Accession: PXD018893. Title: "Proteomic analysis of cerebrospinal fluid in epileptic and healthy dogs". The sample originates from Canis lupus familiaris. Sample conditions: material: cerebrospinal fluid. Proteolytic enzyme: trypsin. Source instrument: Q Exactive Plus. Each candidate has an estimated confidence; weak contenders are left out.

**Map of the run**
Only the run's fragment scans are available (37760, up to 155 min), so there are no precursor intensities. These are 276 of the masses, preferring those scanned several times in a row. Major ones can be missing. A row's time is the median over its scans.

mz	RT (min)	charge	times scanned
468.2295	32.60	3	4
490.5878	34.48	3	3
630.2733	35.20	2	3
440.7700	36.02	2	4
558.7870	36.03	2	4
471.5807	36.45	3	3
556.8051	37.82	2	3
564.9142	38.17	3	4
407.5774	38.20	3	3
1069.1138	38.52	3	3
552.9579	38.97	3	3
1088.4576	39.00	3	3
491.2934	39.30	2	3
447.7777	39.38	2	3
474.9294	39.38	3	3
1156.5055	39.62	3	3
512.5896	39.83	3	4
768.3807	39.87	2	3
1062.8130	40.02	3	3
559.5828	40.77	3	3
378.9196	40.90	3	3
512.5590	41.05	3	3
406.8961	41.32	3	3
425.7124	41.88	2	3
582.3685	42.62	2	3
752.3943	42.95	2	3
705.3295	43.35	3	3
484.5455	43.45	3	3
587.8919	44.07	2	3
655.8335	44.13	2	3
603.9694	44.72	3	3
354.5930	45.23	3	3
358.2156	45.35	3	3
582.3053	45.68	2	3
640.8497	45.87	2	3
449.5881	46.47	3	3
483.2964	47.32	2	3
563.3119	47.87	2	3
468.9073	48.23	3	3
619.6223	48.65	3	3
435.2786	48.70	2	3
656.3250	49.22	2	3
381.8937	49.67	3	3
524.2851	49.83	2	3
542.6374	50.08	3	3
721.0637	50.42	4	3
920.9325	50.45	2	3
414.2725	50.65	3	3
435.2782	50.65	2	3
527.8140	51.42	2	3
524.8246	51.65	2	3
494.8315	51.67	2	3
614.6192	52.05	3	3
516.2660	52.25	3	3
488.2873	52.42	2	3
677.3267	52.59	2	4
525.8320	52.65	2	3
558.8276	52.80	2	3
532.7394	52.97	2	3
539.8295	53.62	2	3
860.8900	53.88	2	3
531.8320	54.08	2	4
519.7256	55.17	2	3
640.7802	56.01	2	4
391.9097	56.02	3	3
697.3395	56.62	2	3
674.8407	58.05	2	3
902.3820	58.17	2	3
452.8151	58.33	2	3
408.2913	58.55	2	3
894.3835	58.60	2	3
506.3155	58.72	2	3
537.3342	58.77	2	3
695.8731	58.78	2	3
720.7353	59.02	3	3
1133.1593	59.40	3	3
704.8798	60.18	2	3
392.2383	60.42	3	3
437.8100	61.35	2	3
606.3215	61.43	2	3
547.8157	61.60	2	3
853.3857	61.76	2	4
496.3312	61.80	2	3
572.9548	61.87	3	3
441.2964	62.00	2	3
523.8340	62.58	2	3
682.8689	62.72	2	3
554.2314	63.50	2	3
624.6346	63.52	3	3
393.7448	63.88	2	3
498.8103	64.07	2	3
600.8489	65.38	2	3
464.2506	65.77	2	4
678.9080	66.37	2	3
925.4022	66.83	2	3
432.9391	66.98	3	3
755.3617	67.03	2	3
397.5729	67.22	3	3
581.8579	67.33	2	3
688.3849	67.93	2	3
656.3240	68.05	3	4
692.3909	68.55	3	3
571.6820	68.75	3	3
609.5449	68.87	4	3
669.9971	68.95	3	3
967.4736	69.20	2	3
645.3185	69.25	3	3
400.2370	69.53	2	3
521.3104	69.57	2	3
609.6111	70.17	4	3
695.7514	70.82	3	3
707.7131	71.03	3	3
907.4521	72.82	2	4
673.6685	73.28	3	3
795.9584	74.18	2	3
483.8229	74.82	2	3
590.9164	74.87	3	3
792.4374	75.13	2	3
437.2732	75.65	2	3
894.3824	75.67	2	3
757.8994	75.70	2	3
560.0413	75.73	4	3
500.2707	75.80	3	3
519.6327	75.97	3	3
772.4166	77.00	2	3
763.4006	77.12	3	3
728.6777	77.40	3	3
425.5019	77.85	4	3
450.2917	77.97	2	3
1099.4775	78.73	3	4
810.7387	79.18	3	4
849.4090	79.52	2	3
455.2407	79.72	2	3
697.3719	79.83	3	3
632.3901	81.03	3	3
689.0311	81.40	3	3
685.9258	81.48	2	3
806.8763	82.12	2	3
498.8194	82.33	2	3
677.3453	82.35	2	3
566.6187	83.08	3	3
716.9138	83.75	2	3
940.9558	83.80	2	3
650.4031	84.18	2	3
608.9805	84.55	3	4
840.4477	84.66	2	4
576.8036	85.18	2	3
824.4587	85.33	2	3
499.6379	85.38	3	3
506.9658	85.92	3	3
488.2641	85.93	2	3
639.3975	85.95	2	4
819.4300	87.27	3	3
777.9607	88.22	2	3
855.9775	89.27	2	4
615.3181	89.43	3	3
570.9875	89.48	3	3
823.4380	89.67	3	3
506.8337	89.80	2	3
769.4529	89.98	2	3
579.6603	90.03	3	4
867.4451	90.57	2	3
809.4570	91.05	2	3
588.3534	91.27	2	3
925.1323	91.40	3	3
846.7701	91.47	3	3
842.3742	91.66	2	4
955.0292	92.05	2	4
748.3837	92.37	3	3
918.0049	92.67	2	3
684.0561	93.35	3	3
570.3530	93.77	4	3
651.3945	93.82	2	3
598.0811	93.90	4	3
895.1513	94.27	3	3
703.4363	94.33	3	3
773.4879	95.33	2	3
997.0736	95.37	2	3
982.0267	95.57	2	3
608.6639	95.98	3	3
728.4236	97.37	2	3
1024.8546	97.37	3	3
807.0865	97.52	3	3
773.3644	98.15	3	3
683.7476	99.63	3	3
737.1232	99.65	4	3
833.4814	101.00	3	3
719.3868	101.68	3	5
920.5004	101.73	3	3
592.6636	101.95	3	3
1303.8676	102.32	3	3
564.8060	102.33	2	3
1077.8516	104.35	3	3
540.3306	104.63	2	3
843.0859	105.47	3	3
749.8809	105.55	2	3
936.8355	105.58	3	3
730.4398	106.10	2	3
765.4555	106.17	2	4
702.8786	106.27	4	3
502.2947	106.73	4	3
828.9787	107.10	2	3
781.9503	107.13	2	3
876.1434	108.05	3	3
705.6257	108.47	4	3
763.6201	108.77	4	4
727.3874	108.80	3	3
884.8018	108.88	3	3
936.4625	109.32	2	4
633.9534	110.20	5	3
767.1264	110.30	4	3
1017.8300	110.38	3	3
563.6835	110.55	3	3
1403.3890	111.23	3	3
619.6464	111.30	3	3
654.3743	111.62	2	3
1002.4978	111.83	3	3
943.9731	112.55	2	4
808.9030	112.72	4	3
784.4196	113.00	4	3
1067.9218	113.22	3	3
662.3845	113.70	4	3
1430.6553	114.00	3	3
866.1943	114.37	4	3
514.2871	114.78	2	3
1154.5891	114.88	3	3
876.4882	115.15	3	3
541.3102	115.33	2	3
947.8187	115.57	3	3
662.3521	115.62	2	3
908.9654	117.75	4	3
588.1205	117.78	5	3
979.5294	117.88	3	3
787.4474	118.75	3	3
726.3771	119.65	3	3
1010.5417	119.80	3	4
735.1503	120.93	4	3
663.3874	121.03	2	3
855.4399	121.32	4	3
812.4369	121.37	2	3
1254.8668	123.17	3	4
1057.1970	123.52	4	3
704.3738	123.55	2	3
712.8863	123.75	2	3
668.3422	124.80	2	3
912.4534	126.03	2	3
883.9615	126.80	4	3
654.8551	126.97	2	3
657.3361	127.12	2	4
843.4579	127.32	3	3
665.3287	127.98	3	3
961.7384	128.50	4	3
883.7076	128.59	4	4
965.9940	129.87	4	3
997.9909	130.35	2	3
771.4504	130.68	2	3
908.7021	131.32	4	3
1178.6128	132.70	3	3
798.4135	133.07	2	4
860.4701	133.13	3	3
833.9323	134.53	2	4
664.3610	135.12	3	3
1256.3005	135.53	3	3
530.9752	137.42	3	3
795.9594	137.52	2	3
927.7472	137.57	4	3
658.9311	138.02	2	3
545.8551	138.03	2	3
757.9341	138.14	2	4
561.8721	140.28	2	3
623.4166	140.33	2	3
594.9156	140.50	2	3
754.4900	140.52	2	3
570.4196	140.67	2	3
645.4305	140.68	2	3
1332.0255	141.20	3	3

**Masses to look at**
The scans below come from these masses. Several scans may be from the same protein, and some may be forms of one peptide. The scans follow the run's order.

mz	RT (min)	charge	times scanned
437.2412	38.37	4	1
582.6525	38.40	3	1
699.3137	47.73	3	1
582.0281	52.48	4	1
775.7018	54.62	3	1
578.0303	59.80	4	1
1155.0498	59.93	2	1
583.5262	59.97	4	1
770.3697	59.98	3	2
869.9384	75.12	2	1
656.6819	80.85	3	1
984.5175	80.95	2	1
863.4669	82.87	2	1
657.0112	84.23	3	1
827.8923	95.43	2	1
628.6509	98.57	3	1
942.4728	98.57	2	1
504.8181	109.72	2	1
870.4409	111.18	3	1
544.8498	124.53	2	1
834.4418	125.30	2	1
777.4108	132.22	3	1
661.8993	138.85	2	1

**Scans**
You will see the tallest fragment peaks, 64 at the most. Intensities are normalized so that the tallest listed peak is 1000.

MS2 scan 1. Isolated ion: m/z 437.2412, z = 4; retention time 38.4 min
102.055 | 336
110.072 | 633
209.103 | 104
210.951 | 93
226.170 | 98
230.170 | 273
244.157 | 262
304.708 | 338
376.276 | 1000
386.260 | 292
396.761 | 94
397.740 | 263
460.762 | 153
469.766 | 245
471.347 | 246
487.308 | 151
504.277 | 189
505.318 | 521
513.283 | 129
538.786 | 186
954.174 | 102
Fragment matches: {"y1 +K(+229.16)": 376.276, "y2 +E": 505.318, "b2 +IK(+229.16)": 471.347, "b3 2+ +H": 304.708, "b5 2+ +AD": 397.740, "b7 2+ +SG": 469.766, "b8 2+ +S": 513.283, "y2-H2O": 487.308, "y2-H2O 2+": 244.157, "b7-H2O 2+": 460.762, "b8-H2O 2+": 504.277, "internal HA": 209.103, "E immonium": 102.055, "H immonium": 110.072, "intact tag": 230.170}
Call: IK(+229.16)HADSGSSEEK(+229.16)
Confidence: 99%
Protein: Secreted phosphoprotein 1 (SPP1, A0A8C0PHC3)

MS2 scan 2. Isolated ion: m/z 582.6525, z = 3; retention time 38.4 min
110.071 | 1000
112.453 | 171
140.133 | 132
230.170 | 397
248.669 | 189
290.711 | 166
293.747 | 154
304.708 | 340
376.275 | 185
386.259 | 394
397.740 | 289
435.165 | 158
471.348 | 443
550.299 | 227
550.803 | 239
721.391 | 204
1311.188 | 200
The same neutral mass as scan 1, in a different charge state and at about the same time. Shared peaks include that scan's b2, b3 2+, b5 2+ and y1.
Fragment matches: {"y1 +K(+229.16)": 376.275, "y4 +SEE": 721.391, "b2 +IK(+229.16)": 471.348, "b3 2+ +H": 304.708, "b5 2+ +AD": 397.740, "H immonium": 110.071, "intact tag": 230.170}
Call: IK(+229.16)HADSGSSEEK(+229.16)
Confidence: 90%
Protein: Secreted phosphoprotein 1 (SPP1, A0A8C0PHC3)

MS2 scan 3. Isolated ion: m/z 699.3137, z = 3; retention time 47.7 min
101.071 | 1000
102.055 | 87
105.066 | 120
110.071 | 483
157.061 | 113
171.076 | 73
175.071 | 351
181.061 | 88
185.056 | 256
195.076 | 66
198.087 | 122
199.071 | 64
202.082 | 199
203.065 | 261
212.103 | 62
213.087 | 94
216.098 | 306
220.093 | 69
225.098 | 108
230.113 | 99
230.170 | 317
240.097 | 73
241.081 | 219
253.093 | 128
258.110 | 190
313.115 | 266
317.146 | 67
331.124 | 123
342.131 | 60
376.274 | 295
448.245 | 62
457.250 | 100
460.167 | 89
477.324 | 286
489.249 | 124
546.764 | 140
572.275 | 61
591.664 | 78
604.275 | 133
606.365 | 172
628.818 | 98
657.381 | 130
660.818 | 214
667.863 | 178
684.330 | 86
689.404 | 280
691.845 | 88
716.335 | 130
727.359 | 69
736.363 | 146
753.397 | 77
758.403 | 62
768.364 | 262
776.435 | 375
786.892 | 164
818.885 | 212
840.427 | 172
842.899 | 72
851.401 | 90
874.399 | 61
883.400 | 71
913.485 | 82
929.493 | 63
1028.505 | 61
Fragment matches: {"y1 +K(+229.16)": 376.274, "y2 +T": 477.324, "y3 +E": 606.365, "y4 +M(+15.99)": 753.397, "y5 +S": 840.427, "y6 2+ +H": 489.249, "y7 2+ +D": 546.764, "y8 2+ +D": 604.275, "y9 2+ +L": 660.818, "y11 2+ +SQ": 768.364, "y12 2+ +T": 818.885, "y13 2+ +E": 883.400, "b2 +DS": 203.065, "b3 +Q": 331.124, "b4 +E": 460.167, "y4-CH4SO": 689.404, "y5-CH4SO": 776.435, "y6-CH4SO 2+": 457.250, "y8-CH4SO 2+": 572.275, "y9-CH4SO 2+": 628.818, "y10-NH3 2+": 716.335, "y11-CH4SO 2+": 736.363, "y12-CH4SO 2+": 786.892, "y13-H2O 2+": 874.399, "b2-H2O": 185.056, "b3-H2O": 313.115, "a2": 175.071, "internal SQ-H2O": 198.087, "internal SQ": 216.098, "internal HS": 225.098, "internal QE-CO": 230.113, "internal QE-H2O": 240.097, "internal DH": 253.093, "internal QE": 258.110, "internal TSQ": 317.146, "Q immonium": 101.071, "E immonium": 102.055, "H immonium": 110.071, "intact tag": 230.170}
Call: DSQETSQLDDHSM(+15.99)ETK(+229.16)
Confidence: 99%
Protein: Secreted phosphoprotein 1 (SPP1, A0A8C0PHC3)

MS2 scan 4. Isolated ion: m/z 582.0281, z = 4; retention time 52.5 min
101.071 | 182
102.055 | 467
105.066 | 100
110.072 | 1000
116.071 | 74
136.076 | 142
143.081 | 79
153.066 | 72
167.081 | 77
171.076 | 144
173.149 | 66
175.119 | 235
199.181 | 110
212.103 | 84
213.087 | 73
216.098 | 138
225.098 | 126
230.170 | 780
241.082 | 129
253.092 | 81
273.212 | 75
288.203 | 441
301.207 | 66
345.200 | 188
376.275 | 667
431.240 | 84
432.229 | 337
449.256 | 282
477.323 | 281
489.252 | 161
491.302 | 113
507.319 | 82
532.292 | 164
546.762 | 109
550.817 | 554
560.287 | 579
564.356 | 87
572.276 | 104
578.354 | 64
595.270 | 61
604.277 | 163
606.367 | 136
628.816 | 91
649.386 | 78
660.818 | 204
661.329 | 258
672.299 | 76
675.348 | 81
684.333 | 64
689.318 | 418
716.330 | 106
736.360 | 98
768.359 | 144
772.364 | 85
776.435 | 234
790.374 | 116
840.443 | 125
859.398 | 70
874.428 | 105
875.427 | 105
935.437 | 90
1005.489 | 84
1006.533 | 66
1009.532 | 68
Against scan 3, the neutral mass is about 229.16 Da heavier. The peaks in common include scan 3's y1, y2, y3, y6 2+, y7 2+, y8 2+, y9 2+ and y11 2+. Moved by the same mass: that scan's b2 to 432.229, b3 to 560.287.
Fragment matches: {"y1 +K(+229.16)": 376.275, "y2 +T": 477.323, "y3 +E": 606.367, "y6 2+ +HSM(+15.99)": 489.252, "y7 2+ +D": 546.762, "y8 2+ +D": 604.277, "y9 2+ +L": 660.818, "y11 2+ +SQ": 768.359, "b1 +(+229.16)-D": 345.200, "b2 +S": 432.229, "b3 +Q": 560.287, "b5 +ET": 790.374, "y5-CH4SO": 776.435, "y8-CH4SO 2+": 572.276, "y8-H2O 2+": 595.270, "y9-CH4SO 2+": 628.816, "y10-NH3 2+": 716.330, "y11-CH4SO 2+": 736.360, "b4-NH3": 672.299, "b5-H2O": 772.364, "b6-H2O": 859.398, "a3": 532.292, "internal SQ": 216.098, "internal HS": 225.098, "internal DH": 253.092, "Q immonium": 101.071, "E immonium": 102.055, "H immonium": 110.072, "intact tag": 230.170}
Call: (+229.16)-DSQETSQLDDHSM(+15.99)ETK(+229.16)
Confidence: 99%
Protein: Secreted phosphoprotein 1 (SPP1, A0A8C0PHC3)

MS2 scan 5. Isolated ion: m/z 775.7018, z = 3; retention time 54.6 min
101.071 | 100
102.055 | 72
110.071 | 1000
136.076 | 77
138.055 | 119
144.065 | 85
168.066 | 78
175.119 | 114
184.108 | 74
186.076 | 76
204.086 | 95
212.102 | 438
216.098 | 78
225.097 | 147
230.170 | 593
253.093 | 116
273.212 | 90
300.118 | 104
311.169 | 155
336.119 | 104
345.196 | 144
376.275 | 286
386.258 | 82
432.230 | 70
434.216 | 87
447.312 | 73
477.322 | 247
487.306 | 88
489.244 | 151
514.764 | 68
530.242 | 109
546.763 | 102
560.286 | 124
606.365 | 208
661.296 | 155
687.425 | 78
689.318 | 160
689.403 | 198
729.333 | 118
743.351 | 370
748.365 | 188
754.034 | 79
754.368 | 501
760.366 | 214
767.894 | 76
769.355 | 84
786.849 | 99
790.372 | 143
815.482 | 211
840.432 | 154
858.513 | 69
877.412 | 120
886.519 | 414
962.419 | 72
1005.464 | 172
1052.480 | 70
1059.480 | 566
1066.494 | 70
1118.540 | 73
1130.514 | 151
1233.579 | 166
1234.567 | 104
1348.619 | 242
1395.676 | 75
Same neutral mass as scan 4, at another charge, but 2 min later. The peaks in common include scan 4's b2, b3, b5, y1, y2, y3, y6 2+ and y7 2+.
Fragment matches: {"y1 +K(+229.16)": 376.275, "y2 +T": 477.322, "y3 +E": 606.365, "y5 +SM(+15.99)": 840.432, "y6 2+ +H": 489.244, "y7 2+ +D": 546.763, "b1 +(+229.16)-D": 345.196, "b2 +S": 432.230, "b3 +Q": 560.286, "b5 +ET": 790.372, "b6 +S": 877.412, "b7 +Q": 1005.464, "b8 +L": 1118.540, "b9 +D": 1233.579, "b10 +D": 1348.619, "b12 2+ +HS": 786.849, "y4-CH4SO": 689.403, "y7-CH4SO 2+": 514.764, "precursor-CH4SO 3+": 754.368, "Q immonium": 101.071, "E immonium": 102.055, "H immonium": 110.071, "intact tag": 230.170}
Call: (+229.16)-DSQETSQLDDHSM(+15.99)ETK(+229.16)
Confidence: 99%
Protein: Secreted phosphoprotein 1 (SPP1, A0A8C0PHC3)

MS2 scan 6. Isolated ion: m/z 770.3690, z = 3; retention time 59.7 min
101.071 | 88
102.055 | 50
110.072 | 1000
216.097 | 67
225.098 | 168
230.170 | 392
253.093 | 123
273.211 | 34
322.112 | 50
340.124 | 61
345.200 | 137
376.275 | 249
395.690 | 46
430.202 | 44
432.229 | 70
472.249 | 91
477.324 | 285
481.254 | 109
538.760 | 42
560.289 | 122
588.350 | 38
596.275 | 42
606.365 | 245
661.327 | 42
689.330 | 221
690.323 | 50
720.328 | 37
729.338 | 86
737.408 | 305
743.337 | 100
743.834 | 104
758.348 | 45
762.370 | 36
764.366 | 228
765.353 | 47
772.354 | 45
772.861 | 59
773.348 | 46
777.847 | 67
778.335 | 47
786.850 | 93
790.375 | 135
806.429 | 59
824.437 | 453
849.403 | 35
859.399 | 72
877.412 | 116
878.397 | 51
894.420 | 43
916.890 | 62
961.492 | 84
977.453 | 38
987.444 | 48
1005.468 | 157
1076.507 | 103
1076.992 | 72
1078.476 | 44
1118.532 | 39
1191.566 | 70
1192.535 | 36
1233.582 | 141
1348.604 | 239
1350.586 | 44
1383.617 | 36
Relative to scan 4, the neutral mass is about 16.00 Da lighter. The peaks in common include that scan's b1, b2, b3, b5, y1, y2 and y3. Shifted by that mass, divided by the ion's charge: scan 4's y6 2+ to 481.254, y7 2+ to 538.760, y8 2+ to 596.275.
Fragment matches: {"y1 +K(+229.16)": 376.275, "y2 +T": 477.324, "y3 +E": 606.365, "y4 +M": 737.408, "y5 +S": 824.437, "y6 +H": 961.492, "y6 2+": 481.254, "y7 +D": 1076.507, "y7 2+": 538.760, "y8 +D": 1191.566, "y8 2+": 596.275, "b1 +(+229.16)-D": 345.200, "b2 +S": 432.229, "b3 +Q": 560.289, "b4 +E": 689.330, "b5 +T": 790.375, "b6 +S": 877.412, "b7 +Q": 1005.468, "b8 +L": 1118.532, "b9 +D": 1233.582, "b10 +D": 1348.604, "b11 2+ +H": 743.337, "b12 2+ +S": 786.850, "b14 2+ +ME": 916.890, "y3-H2O": 588.350, "y5-H2O": 806.429, "y6-H2O 2+": 472.249, "b5-H2O": 772.354, "b5-NH3": 773.348, "b6-H2O": 859.399, "b7-H2O": 987.444, "b12-H2O 2+": 777.847, "b12-NH3 2+": 778.335, "precursor-H2O 3+": 764.366, "internal SQ": 216.097, "internal HS": 225.098, "internal DH": 253.093, "internal DHS-H2O": 322.112, "internal DHS": 340.124, "Q immonium": 101.071, "E immonium": 102.055, "H immonium": 110.072, "intact tag": 230.170, "b11 2+ 13C": 743.834}
Call: (+229.16)-DSQETSQLDDHSMETK(+229.16)
Confidence: 99%
Protein: Secreted phosphoprotein 1 (SPP1, A0A8C0PHC3)

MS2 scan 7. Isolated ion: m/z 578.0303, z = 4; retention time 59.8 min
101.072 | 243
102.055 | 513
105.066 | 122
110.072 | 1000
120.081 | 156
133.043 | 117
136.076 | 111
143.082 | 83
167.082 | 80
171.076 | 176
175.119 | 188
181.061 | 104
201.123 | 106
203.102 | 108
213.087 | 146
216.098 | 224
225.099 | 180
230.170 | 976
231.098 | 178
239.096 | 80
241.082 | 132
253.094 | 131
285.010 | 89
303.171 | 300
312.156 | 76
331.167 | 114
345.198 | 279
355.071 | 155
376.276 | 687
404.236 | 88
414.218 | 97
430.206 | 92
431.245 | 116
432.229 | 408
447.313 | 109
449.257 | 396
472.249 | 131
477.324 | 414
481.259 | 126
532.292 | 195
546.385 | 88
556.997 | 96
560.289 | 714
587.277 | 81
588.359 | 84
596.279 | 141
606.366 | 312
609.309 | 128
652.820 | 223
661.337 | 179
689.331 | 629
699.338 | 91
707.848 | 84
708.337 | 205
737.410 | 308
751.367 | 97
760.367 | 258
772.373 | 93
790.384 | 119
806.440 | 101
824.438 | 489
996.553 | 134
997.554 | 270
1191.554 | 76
The same neutral mass as scan 6, at another charge and at about the same time. The peaks in common include that scan's b5, y1, y2, y3, y4, y5, y8 and y8 2+.
Fragment matches: {"y1 +K(+229.16)": 376.276, "y2 +T": 477.324, "y3 +E": 606.366, "y4 +M": 737.410, "y5 +S": 824.438, "y8 +DDH": 1191.554, "y8 2+": 596.279, "y9 2+ +L": 652.820, "y11 2+ +SQ": 760.367, "b1 +(+229.16)-D": 345.198, "b2 +S": 432.229, "b3 +Q": 560.289, "b4 +E": 689.331, "b5 +T": 790.384, "y3-H2O": 588.359, "y6-H2O 2+": 472.249, "y8-H2O 2+": 587.277, "y10-H2O 2+": 707.848, "y10-NH3 2+": 708.337, "y11-H2O 2+": 751.367, "b2-H2O": 414.218, "b5-H2O": 772.373, "a2": 404.236, "a3": 532.292, "a4": 661.337, "internal ET-CO": 203.102, "internal ET-H2O": 213.087, "internal SQ": 216.098, "internal HS": 225.099, "internal ET": 231.098, "internal DH": 253.094, "Q immonium": 101.072, "E immonium": 102.055, "H immonium": 110.072, "intact tag": 230.170}
Call: (+229.16)-DSQETSQLDDHSMETK(+229.16)
Confidence: 99%
Protein: Secreted phosphoprotein 1 (SPP1, A0A8C0PHC3)

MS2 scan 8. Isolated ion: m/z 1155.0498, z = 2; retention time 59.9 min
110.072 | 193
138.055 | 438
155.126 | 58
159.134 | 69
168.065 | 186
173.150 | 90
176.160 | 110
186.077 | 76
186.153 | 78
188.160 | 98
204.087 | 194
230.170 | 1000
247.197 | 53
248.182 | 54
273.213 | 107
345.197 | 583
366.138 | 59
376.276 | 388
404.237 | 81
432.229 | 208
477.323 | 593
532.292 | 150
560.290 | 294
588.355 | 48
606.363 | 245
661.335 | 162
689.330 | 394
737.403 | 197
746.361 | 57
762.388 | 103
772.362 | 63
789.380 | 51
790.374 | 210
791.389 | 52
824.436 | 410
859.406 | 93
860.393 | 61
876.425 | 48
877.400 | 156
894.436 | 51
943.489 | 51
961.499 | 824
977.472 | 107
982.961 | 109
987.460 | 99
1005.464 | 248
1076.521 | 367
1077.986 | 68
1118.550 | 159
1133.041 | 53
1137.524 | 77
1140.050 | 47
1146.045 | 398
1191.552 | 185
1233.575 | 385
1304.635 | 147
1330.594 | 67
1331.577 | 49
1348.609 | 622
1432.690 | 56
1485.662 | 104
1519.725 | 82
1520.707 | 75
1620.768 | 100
The same neutral mass as scan 6, in a different charge state and at about the same time. Recurring here: that scan's y1, y2, y3, y4, y5, y6, y7 and y8.
Fragment matches: {"y1 +K(+229.16)": 376.276, "y2 +T": 477.323, "y3 +E": 606.363, "y4 +M": 737.403, "y5 +S": 824.436, "y6 +H": 961.499, "y7 +D": 1076.521, "y8 +D": 1191.552, "y9 +L": 1304.635, "y10 +Q": 1432.690, "y11 +S": 1519.725, "y12 +T": 1620.768, "y15 2+ +SQE": 982.961, "b1 +(+229.16)-D": 345.197, "b2 +S": 432.229, "b3 +Q": 560.290, "b4 +E": 689.330, "b5 +T": 790.374, "b6 +S": 877.400, "b7 +Q": 1005.464, "b8 +L": 1118.550, "b9 +D": 1233.575, "b10 +D": 1348.609, "b11 +H": 1485.662, "y3-H2O": 588.355, "y6-H2O": 943.489, "b5-H2O": 772.362, "b6-H2O": 859.406, "b6-NH3": 860.393, "b7-H2O": 987.460, "b10-H2O": 1330.594, "b10-NH3": 1331.577, "a2": 404.237, "a3": 532.292, "a4": 661.335, "a7": 977.472, "precursor-H2O 2+": 1146.045, "H immonium": 110.072, "intact tag": 230.170}
Call: (+229.16)-DSQETSQLDDHSMETK(+229.16)
Confidence: 99%
Protein: Secreted phosphoprotein 1 (SPP1, A0A8C0PHC3)

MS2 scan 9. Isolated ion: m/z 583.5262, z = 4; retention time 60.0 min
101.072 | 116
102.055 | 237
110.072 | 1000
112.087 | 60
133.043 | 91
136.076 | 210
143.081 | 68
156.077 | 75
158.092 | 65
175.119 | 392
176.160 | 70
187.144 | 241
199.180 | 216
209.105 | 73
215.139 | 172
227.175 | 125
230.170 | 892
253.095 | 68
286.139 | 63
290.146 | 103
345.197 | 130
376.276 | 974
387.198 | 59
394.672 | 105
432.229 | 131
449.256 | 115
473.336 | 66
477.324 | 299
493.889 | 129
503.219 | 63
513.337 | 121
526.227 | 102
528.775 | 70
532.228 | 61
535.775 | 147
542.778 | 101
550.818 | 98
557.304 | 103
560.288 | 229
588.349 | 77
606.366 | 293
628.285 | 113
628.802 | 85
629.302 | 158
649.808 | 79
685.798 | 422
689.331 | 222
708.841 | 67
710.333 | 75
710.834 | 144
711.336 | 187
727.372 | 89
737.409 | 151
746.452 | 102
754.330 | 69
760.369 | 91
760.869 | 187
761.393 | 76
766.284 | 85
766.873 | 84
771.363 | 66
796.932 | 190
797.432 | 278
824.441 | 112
Compared with scan 7, this peptide measures about 21.98 Da heavier. Recurring here: scan 7's b2, b3, b4, y1, y2, y3, y4 and y5. Shifted by that mass, divided by the ion's charge: scan 7's y11 2+ to 771.363.
Fragment matches: {"y1 +K(+229.16)": 376.276, "y2 +T": 477.324, "y3 +E": 606.366, "y4 +M": 737.409, "y5 +S": 824.441, "y11 2+": 771.363, "b1 +(+229.16)-D": 345.197, "b2 +S": 432.229, "b3 +Q": 560.288, "b4 +E": 689.331, "b11 2+": 754.330, "Q immonium": 101.072, "E immonium": 102.055, "H immonium": 110.072, "intact tag": 230.170}
Call: (+229.16)-DSQETSQLDDHSMETK(+229.16), carrying a sodium ion in place of a proton (+21.982 Da) at an undetermined site
Confidence: 90%
Protein: Secreted phosphoprotein 1 (SPP1, A0A8C0PHC3)

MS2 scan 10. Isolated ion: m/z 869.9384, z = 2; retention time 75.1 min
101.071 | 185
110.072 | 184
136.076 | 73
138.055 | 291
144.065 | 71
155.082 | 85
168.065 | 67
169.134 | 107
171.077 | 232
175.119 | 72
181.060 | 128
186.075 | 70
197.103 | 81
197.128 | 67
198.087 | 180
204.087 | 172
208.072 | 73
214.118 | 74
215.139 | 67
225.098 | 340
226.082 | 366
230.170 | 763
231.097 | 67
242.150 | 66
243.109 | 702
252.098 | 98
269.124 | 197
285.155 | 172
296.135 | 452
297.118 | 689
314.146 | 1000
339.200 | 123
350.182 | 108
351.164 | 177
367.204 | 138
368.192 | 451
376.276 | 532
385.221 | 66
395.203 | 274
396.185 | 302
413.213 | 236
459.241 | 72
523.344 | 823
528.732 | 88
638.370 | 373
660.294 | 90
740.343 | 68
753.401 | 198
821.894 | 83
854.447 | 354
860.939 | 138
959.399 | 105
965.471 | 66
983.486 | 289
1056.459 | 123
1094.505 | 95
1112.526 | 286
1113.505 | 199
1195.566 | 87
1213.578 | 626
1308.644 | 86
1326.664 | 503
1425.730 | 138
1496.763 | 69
Fragment matches: {"y1 +K(+229.16)": 376.276, "y2 +F": 523.344, "y3 +D": 638.370, "y4 +D": 753.401, "y5 +T": 854.447, "y6 +E": 983.486, "y7 +E": 1112.526, "y8 +T": 1213.578, "y9 +L": 1326.664, "y10 +V": 1425.730, "y11 +A": 1496.763, "b2 +QN": 243.109, "b3 +A": 314.146, "b4 +V": 413.213, "y6-H2O": 965.471, "y8-H2O": 1195.566, "y9-H2O": 1308.644, "b2-H2O": 225.098, "b2-NH3": 226.082, "b3-H2O": 296.135, "b3-NH3": 297.118, "b4-H2O": 395.203, "b4-NH3": 396.185, "a1": 101.071, "a4": 385.221, "precursor-H2O 2+": 860.939, "internal LT-H2O": 197.128, "internal LT": 215.139, "internal TE": 231.097, "internal NAV": 285.155, "intact tag": 230.170}
Call: QNAVLTEETDDFK(+229.16)
Confidence: 99%
Protein: Secreted phosphoprotein 1 (SPP1, A0A8C0PHC3)

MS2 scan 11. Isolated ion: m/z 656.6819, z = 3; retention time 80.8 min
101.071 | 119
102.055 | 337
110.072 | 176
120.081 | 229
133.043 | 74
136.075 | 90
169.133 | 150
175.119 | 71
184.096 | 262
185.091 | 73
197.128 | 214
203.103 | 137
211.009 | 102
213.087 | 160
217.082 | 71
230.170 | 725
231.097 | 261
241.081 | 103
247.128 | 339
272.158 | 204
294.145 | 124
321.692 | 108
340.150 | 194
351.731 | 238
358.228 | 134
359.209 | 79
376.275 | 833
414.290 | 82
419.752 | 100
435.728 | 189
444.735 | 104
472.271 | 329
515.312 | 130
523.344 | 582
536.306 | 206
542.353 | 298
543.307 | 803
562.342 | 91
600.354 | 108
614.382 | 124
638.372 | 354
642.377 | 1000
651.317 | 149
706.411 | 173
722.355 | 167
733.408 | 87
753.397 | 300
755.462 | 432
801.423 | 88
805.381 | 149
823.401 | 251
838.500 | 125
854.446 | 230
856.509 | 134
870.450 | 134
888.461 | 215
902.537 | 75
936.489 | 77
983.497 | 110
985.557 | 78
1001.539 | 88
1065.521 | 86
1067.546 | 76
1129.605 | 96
Against scan 10, this peptide measures about 229.16 Da heavier. The peaks in common include that scan's y1, y2, y3, y4, y5 and y6. Shifted by that mass: that scan's b2 to 472.271, b3 to 543.307, b4 to 642.377.
Fragment matches: {"y1 +K(+229.16)": 376.275, "y2 +F": 523.344, "y3 +D": 638.372, "y4 +D": 753.397, "y5 +T": 854.446, "y6 +E": 983.497, "b1 +(+229.16)-Q": 358.228, "b2 +N": 472.271, "b3 +A": 543.307, "b4 +V": 642.377, "b5 +L": 755.462, "b6 +T": 856.509, "b7 +E": 985.557, "b6-H2O": 838.500, "a3": 515.312, "a4": 614.382, "internal TE-CO": 203.103, "internal TE-H2O": 213.087, "internal TD": 217.082, "internal TE": 231.097, "Q immonium": 101.071, "E immonium": 102.055, "F immonium": 120.081, "intact tag": 230.170}
Call: (+229.16)-QNAVLTEETDDFK(+229.16)
Confidence: 99%
Protein: Secreted phosphoprotein 1 (SPP1, A0A8C0PHC3)

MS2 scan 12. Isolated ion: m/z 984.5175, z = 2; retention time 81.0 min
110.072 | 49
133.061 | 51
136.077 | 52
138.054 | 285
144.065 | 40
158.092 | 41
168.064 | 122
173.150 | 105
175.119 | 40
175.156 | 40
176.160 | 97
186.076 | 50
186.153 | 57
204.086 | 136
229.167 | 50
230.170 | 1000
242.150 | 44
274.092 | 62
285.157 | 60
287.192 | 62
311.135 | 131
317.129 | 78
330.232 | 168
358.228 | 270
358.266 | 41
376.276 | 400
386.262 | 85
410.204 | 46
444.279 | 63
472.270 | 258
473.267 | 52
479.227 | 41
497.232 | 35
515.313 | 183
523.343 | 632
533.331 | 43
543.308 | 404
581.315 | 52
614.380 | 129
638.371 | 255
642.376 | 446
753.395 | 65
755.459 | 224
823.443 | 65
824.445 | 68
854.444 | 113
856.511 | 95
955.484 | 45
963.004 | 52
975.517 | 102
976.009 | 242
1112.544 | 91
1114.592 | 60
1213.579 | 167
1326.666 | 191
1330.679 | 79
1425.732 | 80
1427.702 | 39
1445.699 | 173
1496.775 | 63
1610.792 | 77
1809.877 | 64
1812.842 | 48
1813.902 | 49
The same neutral mass as scan 11, at another charge and at about the same time. The peaks in common include that scan's b4, b5, b6, y1, y2, y3, y4 and y5.
Fragment matches: {"y1 +K(+229.16)": 376.276, "y2 +F": 523.343, "y3 +D": 638.371, "y4 +D": 753.395, "y5 +T": 854.444, "y8 +TEE": 1213.579, "y9 +L": 1326.666, "y10 +V": 1425.732, "y11 +A": 1496.775, "y12 +N": 1610.792, "b1 +(+229.16)-Q": 358.228, "b2 +N": 472.270, "b3 +A": 543.308, "b4 +V": 642.376, "b5 +L": 755.459, "b6 +T": 856.511, "b8 +EE": 1114.592, "b10 +TD": 1330.679, "b11 +D": 1445.699, "y1-H2O": 358.266, "a1": 330.232, "a2": 444.279, "a3": 515.313, "a4": 614.380, "precursor-H2O 2+": 975.517, "precursor-NH3 2+": 976.009, "internal NAV": 285.157, "intact tag": 230.170}
Call: (+229.16)-QNAVLTEETDDFK(+229.16)
Confidence: 99%
Protein: Secreted phosphoprotein 1 (SPP1, A0A8C0PHC3)

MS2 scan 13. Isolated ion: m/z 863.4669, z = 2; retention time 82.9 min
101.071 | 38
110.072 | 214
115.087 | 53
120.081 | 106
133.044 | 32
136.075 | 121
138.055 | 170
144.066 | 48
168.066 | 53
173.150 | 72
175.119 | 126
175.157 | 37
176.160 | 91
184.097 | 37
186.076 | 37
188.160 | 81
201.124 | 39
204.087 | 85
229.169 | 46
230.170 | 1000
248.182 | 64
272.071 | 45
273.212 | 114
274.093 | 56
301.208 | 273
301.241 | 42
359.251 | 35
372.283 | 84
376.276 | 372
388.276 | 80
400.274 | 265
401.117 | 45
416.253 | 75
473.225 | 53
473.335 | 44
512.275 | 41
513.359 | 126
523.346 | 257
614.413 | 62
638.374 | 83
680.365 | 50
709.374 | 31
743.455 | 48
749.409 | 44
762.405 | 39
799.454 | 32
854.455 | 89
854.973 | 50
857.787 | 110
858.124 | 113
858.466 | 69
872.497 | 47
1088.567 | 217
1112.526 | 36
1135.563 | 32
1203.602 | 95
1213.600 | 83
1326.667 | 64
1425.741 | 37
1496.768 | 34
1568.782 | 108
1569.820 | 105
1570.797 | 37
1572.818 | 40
Compared with scan 10, this peptide measures about 12.94 Da lighter. Recurring here: scan 10's y1, y2, y3, y5, y7, y8, y9 and y10. Shifted by that mass: that scan's b3 to 301.208 (b1 here), b4 to 400.274 (b2 here).
Fragment matches: {"y1 +K(+229.16)": 376.276, "y2 +F": 523.346, "y3 +D": 638.374, "y5 +TD": 854.455, "y7 +EE": 1112.526, "y8 +T": 1213.600, "y9 +L": 1326.667, "y10 +V": 1425.741, "b1 +(+229.16)-A": 301.208, "b2 +V": 400.274, "b3 +L": 513.359, "b4 +T": 614.413, "b5 +E": 743.455, "b6 +E": 872.497, "b8 +TD": 1088.567, "b9 +D": 1203.602, "y1-NH3": 359.251, "a1": 273.212, "a2": 372.283, "precursor-NH3 2+": 854.973, "internal LTEE": 473.225, "F immonium": 120.081, "intact tag": 230.170}
Call: (+229.16)-AVLTEETDDFK(+229.16)
Confidence: 99%
Protein: Secreted phosphoprotein 1 (SPP1, A0A8C0PHC3)

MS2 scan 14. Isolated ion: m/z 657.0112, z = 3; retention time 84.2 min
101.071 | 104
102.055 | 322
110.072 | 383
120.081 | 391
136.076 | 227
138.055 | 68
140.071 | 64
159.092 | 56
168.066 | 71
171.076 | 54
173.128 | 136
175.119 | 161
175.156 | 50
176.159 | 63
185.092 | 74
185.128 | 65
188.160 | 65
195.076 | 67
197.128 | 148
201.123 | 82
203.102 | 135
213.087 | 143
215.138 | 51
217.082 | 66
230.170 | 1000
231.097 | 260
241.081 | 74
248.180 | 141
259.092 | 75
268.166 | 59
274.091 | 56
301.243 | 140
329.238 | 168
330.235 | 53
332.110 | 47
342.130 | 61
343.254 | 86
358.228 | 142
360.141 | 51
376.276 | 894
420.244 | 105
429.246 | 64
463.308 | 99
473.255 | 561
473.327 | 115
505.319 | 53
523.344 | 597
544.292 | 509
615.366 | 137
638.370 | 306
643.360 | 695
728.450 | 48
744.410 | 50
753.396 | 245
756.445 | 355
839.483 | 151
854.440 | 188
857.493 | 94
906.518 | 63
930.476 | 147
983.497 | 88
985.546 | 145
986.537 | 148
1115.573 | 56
Against scan 11, the neutral mass is about 0.99 Da heavier. Shared peaks include that scan's b1, y1, y2, y3, y4 and y5. Shifted by that mass: scan 11's b2 to 473.255, b3 to 544.292, b4 to 643.360, b5 to 756.445, b6 to 857.493.
Fragment matches: {"y1 +K(+229.16)": 376.276, "y2 +F": 523.344, "y3 +D": 638.370, "y4 +D": 753.396, "y5 +T": 854.440, "b1 +(+229.16)-Q": 358.228, "b2 +N(+0.98)": 473.255, "b3 +A": 544.292, "b4 +V": 643.360, "b5 +L": 756.445, "b6 +T": 857.493, "b7 +E": 986.537, "b8 +E": 1115.573, "b6-H2O": 839.483, "a1": 330.235, "a4": 615.366, "a5": 728.450, "internal LT-H2O": 197.128, "internal TE-CO": 203.102, "internal TE-H2O": 213.087, "internal LT": 215.138, "internal TD": 217.082, "internal TE": 231.097, "internal EE-H2O": 241.081, "internal EE": 259.092, "internal TDD": 332.110, "internal TEE-H2O": 342.130, "internal TEE": 360.141, "Q immonium": 101.071, "E immonium": 102.055, "F immonium": 120.081, "intact tag": 230.170}
Call: (+229.16)-QN(+0.98)AVLTEETDDFK(+229.16)
Confidence: 99%
Protein: Secreted phosphoprotein 1 (SPP1, A0A8C0PHC3)

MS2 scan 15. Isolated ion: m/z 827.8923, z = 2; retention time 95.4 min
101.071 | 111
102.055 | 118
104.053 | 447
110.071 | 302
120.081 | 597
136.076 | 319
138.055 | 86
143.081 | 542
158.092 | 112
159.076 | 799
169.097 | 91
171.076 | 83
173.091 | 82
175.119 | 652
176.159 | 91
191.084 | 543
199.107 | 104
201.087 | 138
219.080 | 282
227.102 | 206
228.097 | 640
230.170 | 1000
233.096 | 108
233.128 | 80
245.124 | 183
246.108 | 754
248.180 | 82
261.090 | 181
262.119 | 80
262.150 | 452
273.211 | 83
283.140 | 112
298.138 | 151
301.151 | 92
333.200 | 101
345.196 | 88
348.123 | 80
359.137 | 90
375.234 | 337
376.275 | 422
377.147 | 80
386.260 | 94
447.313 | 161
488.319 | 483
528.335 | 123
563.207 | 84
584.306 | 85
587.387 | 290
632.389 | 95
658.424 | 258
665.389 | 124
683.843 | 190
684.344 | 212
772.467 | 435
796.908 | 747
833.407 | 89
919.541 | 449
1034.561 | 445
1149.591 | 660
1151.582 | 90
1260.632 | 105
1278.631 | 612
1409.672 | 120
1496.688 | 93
Fragment matches: {"y1 +R": 175.119, "y2 +S": 262.150, "y3 +L": 375.234, "y4 +L": 488.319, "y5 +V": 587.387, "y6 +A": 658.424, "y7 +N": 772.467, "y8 +F": 919.541, "y9 +D": 1034.561, "y10 +D": 1149.591, "y11 +E": 1278.631, "y12 +M": 1409.672, "b2 +SA": 159.076, "b3 +S": 246.108, "b4 +M": 377.147, "y1-NH3": 158.092, "y2-NH3": 245.124, "y11-H2O": 1260.632, "b3-H2O": 228.097, "b4-H2O": 359.137, "internal SM-CO": 191.084, "internal SM": 219.080, "internal ME-CO": 233.096, "internal ME": 261.090, "internal FN": 262.119, "internal SME": 348.123, "E immonium": 102.055, "M immonium": 104.053, "F immonium": 120.081}
Call: SASMEDDFNAVLLSR
Confidence: 99%
Protein: Secreted phosphoprotein 1 (SPP1, A0A8C0PHC3)

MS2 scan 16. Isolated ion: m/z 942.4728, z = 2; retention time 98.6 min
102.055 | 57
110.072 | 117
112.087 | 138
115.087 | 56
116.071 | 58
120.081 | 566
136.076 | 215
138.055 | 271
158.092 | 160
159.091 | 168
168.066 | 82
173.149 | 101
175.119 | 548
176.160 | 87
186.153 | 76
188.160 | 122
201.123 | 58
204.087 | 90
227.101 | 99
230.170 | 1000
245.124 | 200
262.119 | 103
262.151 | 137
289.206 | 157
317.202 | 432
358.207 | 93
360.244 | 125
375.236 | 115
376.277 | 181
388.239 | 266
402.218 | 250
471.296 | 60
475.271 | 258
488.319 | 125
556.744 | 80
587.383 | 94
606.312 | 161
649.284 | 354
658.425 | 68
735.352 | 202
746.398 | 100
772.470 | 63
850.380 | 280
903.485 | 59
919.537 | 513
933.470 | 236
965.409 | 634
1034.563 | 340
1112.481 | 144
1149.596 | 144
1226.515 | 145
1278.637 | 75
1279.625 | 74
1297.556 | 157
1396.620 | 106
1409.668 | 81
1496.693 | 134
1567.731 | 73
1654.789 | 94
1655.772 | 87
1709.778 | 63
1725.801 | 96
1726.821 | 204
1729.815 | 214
Compared with scan 15, this peptide measures about 229.16 Da heavier. Recurring here: scan 15's y5, y6, y7, y8, y9, y10, y11 and y12. Shifted by that mass: that scan's b2 to 388.239, b3 to 475.271, b4 to 606.312.
Fragment matches: {"y1 +R": 175.119, "y2 +S": 262.151, "y3 +L": 375.236, "y4 +L": 488.319, "y5 +V": 587.383, "y6 +A": 658.425, "y7 +N": 772.470, "y8 +F": 919.537, "y9 +D": 1034.563, "y10 +D": 1149.596, "y11 +E": 1278.637, "y12 +M": 1409.668, "y13 +S": 1496.693, "y14 +A": 1567.731, "b1 +(+229.16)-S": 317.202, "b2 +A": 388.239, "b3 +S": 475.271, "b4 +M": 606.312, "b5 +E": 735.352, "b6 +D": 850.380, "b7 +D": 965.409, "b8 +F": 1112.481, "b9 +N": 1226.515, "b10 +A": 1297.556, "b11 +V": 1396.620, "y1-NH3": 158.092, "y2-NH3": 245.124, "y3-NH3": 358.207, "y4-NH3": 471.296, "a1": 289.206, "a2": 360.244, "precursor-H2O 2+": 933.470, "internal LS": 201.123, "internal FN": 262.119, "E immonium": 102.055, "R-NH3 immonium": 112.087, "F immonium": 120.081, "intact tag": 230.170}
Call: (+229.16)-SASMEDDFNAVLLSR
Confidence: 99%
Protein: Secreted phosphoprotein 1 (SPP1, A0A8C0PHC3)

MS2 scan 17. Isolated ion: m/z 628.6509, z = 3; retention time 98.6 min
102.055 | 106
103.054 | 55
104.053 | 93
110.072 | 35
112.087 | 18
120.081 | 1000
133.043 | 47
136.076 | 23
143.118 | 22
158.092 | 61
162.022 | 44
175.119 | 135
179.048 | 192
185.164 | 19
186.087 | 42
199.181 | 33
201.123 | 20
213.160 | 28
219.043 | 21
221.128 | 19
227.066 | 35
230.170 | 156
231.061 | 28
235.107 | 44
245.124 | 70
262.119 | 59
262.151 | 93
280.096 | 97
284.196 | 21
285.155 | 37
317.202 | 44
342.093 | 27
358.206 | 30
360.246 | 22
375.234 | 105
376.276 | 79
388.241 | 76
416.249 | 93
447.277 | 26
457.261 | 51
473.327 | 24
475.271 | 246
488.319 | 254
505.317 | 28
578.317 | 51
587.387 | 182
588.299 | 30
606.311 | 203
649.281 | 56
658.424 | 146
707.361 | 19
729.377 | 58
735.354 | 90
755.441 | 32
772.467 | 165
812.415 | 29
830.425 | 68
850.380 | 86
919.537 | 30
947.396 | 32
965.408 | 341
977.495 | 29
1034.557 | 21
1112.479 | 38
The same neutral mass as scan 16, at another charge and at about the same time. Recurring here: scan 16's y2, y3, y4, y5, y6, y7, y8 and y9.
Fragment matches: {"y1 +R": 175.119, "y2 +S": 262.151, "y3 +L": 375.234, "y4 +L": 488.319, "y5 +V": 587.387, "y6 +A": 658.424, "y7 +N": 772.467, "y8 +F": 919.537, "y9 +D": 1034.557, "b1 +(+229.16)-S": 317.202, "b2 +A": 388.241, "b3 +S": 475.271, "b4 +M": 606.311, "b5 +E": 735.354, "b6 +D": 850.380, "b7 +D": 965.408, "b8 +F": 1112.479, "y1-NH3": 158.092, "y2-NH3": 245.124, "y3-NH3": 358.206, "y7-NH3": 755.441, "b3-H2O": 457.261, "b4-H2O": 588.299, "b7-H2O": 947.396, "a2": 360.246, "a3": 447.277, "a4": 578.317, "a5": 707.361, "internal VL-CO": 185.164, "internal NA": 186.087, "internal LS": 201.123, "internal VL": 213.160, "internal DD": 231.061, "internal FN": 262.119, "internal AVL": 284.196, "internal NAV": 285.155, "E immonium": 102.055, "M immonium": 104.053, "R-NH3 immonium": 112.087, "F immonium": 120.081, "intact tag": 230.170}
Call: (+229.16)-SASMEDDFNAVLLSR
Confidence: 99%
Protein: Secreted phosphoprotein 1 (SPP1, A0A8C0PHC3)

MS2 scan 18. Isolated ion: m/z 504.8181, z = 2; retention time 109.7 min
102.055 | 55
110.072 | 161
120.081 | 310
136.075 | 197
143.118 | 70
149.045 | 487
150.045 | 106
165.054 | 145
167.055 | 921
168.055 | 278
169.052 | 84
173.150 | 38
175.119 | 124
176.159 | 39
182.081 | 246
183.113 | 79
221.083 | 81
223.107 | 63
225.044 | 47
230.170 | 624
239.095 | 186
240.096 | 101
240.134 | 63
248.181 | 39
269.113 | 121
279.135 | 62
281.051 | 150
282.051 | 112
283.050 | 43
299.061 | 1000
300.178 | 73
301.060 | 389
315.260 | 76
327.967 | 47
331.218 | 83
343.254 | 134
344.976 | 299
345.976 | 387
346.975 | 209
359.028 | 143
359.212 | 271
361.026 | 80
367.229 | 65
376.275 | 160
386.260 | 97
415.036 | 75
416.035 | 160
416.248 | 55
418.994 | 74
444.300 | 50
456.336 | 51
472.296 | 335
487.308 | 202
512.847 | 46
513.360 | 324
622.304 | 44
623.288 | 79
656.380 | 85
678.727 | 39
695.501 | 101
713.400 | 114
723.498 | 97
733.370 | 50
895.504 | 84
Fragment matches: none made
Call: no confident match

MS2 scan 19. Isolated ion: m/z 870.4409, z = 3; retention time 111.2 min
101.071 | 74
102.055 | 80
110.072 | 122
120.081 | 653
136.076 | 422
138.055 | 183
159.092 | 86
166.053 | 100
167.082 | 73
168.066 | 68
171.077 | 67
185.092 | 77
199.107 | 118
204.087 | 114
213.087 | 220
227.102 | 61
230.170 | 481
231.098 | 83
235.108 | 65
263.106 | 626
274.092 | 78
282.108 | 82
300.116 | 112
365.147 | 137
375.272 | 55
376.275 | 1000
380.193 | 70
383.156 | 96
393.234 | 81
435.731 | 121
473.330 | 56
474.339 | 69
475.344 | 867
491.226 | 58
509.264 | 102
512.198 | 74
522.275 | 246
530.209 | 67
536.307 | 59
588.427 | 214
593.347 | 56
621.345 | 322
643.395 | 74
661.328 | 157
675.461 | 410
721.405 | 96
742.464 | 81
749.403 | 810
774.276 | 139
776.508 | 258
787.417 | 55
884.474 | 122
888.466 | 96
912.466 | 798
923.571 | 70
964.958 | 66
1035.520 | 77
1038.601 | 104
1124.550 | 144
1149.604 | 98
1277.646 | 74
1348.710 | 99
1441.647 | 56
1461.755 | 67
Fragment matches: {"y1 +K(+229.16)": 376.275, "y2 +V": 475.344, "y3 +L": 588.427, "y4 +S": 675.461, "y5 +T": 776.508, "y6 +F": 923.571, "y7 +D": 1038.601, "b1 +(+229.16)-Y": 393.234, "b2 +E": 522.275, "b3 +V": 621.345, "b4 +Q": 749.403, "b5 +Y": 912.466, "b7 +PD": 1124.550, "a3": 593.347, "a4": 721.405, "a5": 884.474, "internal PD-CO": 185.092, "internal PD": 213.087, "internal TE": 231.098, "internal PDS-H2O": 282.108, "internal PDS": 300.116, "internal PDSTE": 530.209, "Q immonium": 101.071, "E immonium": 102.055, "F immonium": 120.081, "Y immonium": 136.076, "intact tag": 230.170}
Call: (+229.16)-YEVQYPDSTEEDFTSLVK(+229.16) as its M+1 isotope
Confidence: 99%
Protein: Secreted phosphoprotein 1 (SPP1, A0A8C0PHC3)

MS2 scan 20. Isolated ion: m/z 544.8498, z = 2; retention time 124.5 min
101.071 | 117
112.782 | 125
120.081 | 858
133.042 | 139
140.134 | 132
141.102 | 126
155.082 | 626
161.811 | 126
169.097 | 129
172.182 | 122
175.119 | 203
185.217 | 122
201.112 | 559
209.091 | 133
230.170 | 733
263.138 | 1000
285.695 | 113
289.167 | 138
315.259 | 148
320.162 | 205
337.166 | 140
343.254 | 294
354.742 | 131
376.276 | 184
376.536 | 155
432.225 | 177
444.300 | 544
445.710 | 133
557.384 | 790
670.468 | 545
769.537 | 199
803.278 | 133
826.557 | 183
Fragment matches: {"y2 +PF": 263.138, "y3 +G": 320.162, "b1 +(+229.16)-L": 343.254, "b2 +T": 444.300, "b3 +I": 557.384, "b4 +I": 670.468, "b5 +V": 769.537, "b6 +G": 826.557, "a1": 315.259, "internal GP": 155.082, "F immonium": 120.081, "intact tag": 230.170}
Call: (+229.16)-LTIIVGPF
Confidence: 99%
Protein: EGF-containing fibulin-like extracellular matrix protein 1 (EFEMP1, A0A8C0TTM3)

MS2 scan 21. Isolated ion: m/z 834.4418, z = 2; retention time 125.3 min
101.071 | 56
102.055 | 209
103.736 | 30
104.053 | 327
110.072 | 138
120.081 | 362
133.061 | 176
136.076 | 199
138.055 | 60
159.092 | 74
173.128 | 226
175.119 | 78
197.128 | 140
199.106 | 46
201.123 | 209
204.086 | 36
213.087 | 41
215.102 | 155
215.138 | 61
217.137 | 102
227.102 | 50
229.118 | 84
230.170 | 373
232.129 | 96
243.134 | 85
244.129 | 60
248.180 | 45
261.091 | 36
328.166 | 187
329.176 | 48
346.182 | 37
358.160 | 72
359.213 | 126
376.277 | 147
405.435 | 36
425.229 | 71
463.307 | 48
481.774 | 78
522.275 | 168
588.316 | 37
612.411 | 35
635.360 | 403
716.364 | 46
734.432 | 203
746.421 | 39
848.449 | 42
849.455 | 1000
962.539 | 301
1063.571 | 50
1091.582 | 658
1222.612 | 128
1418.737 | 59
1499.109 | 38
Fragment matches: {"y1 +N": 133.061, "y2 +V": 232.129, "b1 +(+229.16)-E": 359.213, "b2 +Y": 522.275, "b3 +I": 635.360, "b4 +V": 734.432, "b5 +D": 849.455, "b6 +L": 962.539, "b7 +E": 1091.582, "b8 +M": 1222.612, "y2-NH3": 215.102, "b10-H2O": 1418.737, "internal TV-CO": 173.128, "internal LT-H2O": 197.128, "internal TV": 201.123, "internal LT": 215.138, "internal DL": 229.118, "internal LE": 243.134, "internal EM": 261.091, "internal MLT-H2O": 328.166, "internal MLT": 346.182, "internal DLE": 358.160, "E immonium": 102.055, "M immonium": 104.053, "Y immonium": 136.076, "intact tag": 230.170}
Call: (+229.16)-EYIVDLEMLTVN
Confidence: 99%
Protein: EGF-containing fibulin-like extracellular matrix protein 1 (EFEMP1, A0A8C0TTM3)

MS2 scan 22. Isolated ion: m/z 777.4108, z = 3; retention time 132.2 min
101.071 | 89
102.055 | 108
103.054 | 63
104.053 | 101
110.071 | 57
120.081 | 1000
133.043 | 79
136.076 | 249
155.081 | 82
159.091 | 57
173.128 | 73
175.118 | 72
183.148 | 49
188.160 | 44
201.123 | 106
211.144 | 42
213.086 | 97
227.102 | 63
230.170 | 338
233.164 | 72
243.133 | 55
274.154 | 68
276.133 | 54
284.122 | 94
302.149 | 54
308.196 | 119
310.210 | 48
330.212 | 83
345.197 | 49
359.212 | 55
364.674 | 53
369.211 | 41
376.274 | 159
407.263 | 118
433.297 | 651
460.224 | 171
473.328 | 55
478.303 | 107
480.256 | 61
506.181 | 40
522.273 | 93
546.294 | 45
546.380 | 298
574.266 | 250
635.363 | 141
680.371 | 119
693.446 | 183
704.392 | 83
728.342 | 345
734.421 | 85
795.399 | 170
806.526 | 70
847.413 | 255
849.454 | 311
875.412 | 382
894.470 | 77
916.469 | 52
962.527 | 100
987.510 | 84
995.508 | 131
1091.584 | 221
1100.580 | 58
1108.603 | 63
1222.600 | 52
Against scan 21, the neutral mass is about 662.34 Da heavier. Recurring here: scan 21's b1, b2, b3, b4, b5, b6, b7 and b8. Moved by the same mass: scan 21's y1 to 795.399 (y7 here), y2 to 894.470 (y8 here).
Fragment matches: {"y1 +R": 175.118, "y4 +GTF": 480.256, "y6 +SI": 680.371, "y7 +N(+0.98)": 795.399, "y8 +V": 894.470, "y9 +T": 995.508, "y10 +L": 1108.603, "b1 +(+229.16)-E": 359.212, "b2 +Y": 522.273, "b3 +I": 635.363, "b4 +V": 734.421, "b5 +D": 849.454, "b6 +L": 962.527, "b7 +E": 1091.584, "b8 +M": 1222.600, "y10-NH3 2+": 546.294, "E immonium": 102.055, "M immonium": 104.053, "F immonium": 120.081, "Y immonium": 136.076, "intact tag": 230.170}
Call: (+229.16)-EYIVDLEMLTVN(+0.98)SIGTFR
Confidence: 99%
Protein: EGF-containing fibulin-like extracellular matrix protein 1 (EFEMP1, A0A8C0TTM3)

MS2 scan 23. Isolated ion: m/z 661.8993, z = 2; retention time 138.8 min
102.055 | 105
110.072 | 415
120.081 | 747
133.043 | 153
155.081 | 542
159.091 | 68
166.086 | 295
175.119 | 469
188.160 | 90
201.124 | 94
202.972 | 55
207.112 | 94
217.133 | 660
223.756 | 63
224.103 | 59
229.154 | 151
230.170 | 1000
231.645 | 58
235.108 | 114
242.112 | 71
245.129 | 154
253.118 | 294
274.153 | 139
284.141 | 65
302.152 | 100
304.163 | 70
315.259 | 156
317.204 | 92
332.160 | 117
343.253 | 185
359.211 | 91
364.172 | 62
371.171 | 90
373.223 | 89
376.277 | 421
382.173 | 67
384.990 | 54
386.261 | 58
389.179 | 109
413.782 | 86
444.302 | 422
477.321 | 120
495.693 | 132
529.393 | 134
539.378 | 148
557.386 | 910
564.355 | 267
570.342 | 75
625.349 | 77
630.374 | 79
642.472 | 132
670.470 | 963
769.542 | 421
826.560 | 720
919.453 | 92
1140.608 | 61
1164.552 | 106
Compared with scan 20, this peptide measures about 234.10 Da heavier. Shared peaks include that scan's b1, b2, b3, b4, b5 and b6.
Fragment matches: {"y1 +F": 166.086, "y2 +S": 253.118, "b1 +(+229.16)-L": 343.253, "b2 +T": 444.302, "b3 +I": 557.386, "b4 +I": 670.470, "b5 +V": 769.542, "b6 +G": 826.560, "y2-H2O": 235.108, "y3-H2O": 382.173, "b3-H2O": 539.378, "a1": 315.259, "a3": 529.393, "a4": 642.472, "internal GP": 155.081, "internal PF-CO": 217.133, "internal PF": 245.129, "internal GPF": 302.152, "internal PFS": 332.160, "internal GPFS": 389.179, "F immonium": 120.081, "intact tag": 230.170}
Call: (+229.16)-LTIIVGPFSF
Confidence: 99%
Protein: EGF-containing fibulin-like extracellular matrix protein 1 (EFEMP1, A0A8C0TTM3)

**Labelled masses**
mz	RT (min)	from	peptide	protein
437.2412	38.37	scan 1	IK(+229.16)HADSGSSEEK(+229.16)	SPP1
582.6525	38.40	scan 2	IK(+229.16)HADSGSSEEK(+229.16)	SPP1
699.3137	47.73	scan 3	DSQETSQLDDHSM(+15.99)ETK(+229.16)	SPP1
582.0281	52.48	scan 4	(+229.16)-DSQETSQLDDHSM(+15.99)ETK(+229.16)	SPP1
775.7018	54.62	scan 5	(+229.16)-DSQETSQLDDHSM(+15.99)ETK(+229.16)	SPP1
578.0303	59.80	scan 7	(+229.16)-DSQETSQLDDHSMETK(+229.16)	SPP1
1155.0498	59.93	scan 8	(+229.16)-DSQETSQLDDHSMETK(+229.16)	SPP1
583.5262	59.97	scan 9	(+229.16)-DSQETSQLDDHSMETK(+229.16) + a sodium ion in place of a proton (+21.982 Da) (site open)	SPP1
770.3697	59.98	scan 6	(+229.16)-DSQETSQLDDHSMETK(+229.16)	SPP1
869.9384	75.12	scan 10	QNAVLTEETDDFK(+229.16)	SPP1
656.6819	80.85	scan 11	(+229.16)-QNAVLTEETDDFK(+229.16)	SPP1
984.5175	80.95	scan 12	(+229.16)-QNAVLTEETDDFK(+229.16)	SPP1
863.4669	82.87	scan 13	(+229.16)-AVLTEETDDFK(+229.16)	SPP1
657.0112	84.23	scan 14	(+229.16)-QN(+0.98)AVLTEETDDFK(+229.16)	SPP1
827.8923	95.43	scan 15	SASMEDDFNAVLLSR	SPP1
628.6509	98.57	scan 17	(+229.16)-SASMEDDFNAVLLSR	SPP1
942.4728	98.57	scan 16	(+229.16)-SASMEDDFNAVLLSR	SPP1
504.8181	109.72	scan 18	unknown	-
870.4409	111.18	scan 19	(+229.16)-YEVQYPDSTEEDFTSLVK(+229.16) as its M+1 isotope	SPP1
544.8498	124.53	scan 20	(+229.16)-LTIIVGPF	EFEMP1
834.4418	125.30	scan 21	(+229.16)-EYIVDLEMLTVN	EFEMP1
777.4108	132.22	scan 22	(+229.16)-EYIVDLEMLTVN(+0.98)SIGTFR	EFEMP1
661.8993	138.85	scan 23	(+229.16)-LTIIVGPFSF	EFEMP1

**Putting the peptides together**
- Scans 1, 2, 3, 4, 5, 6, 7, 8, 9, 10, 11, 12, 13, 14, 15, 16, 17 and 19: 6 peptides of Secreted phosphoprotein 1 (SPP1, A0A8C0PHC3). These scans cover residues 23-34, 62-74, 166-198 and 212-227 of its 303 residues.
- Scans 20, 21, 22 and 23: 4 peptides of EGF-containing fibulin-like extracellular matrix protein 1 (EFEMP1, A0A8C0TTM3). These scans cover residues 470-487 and 494-503 of its 503 residues.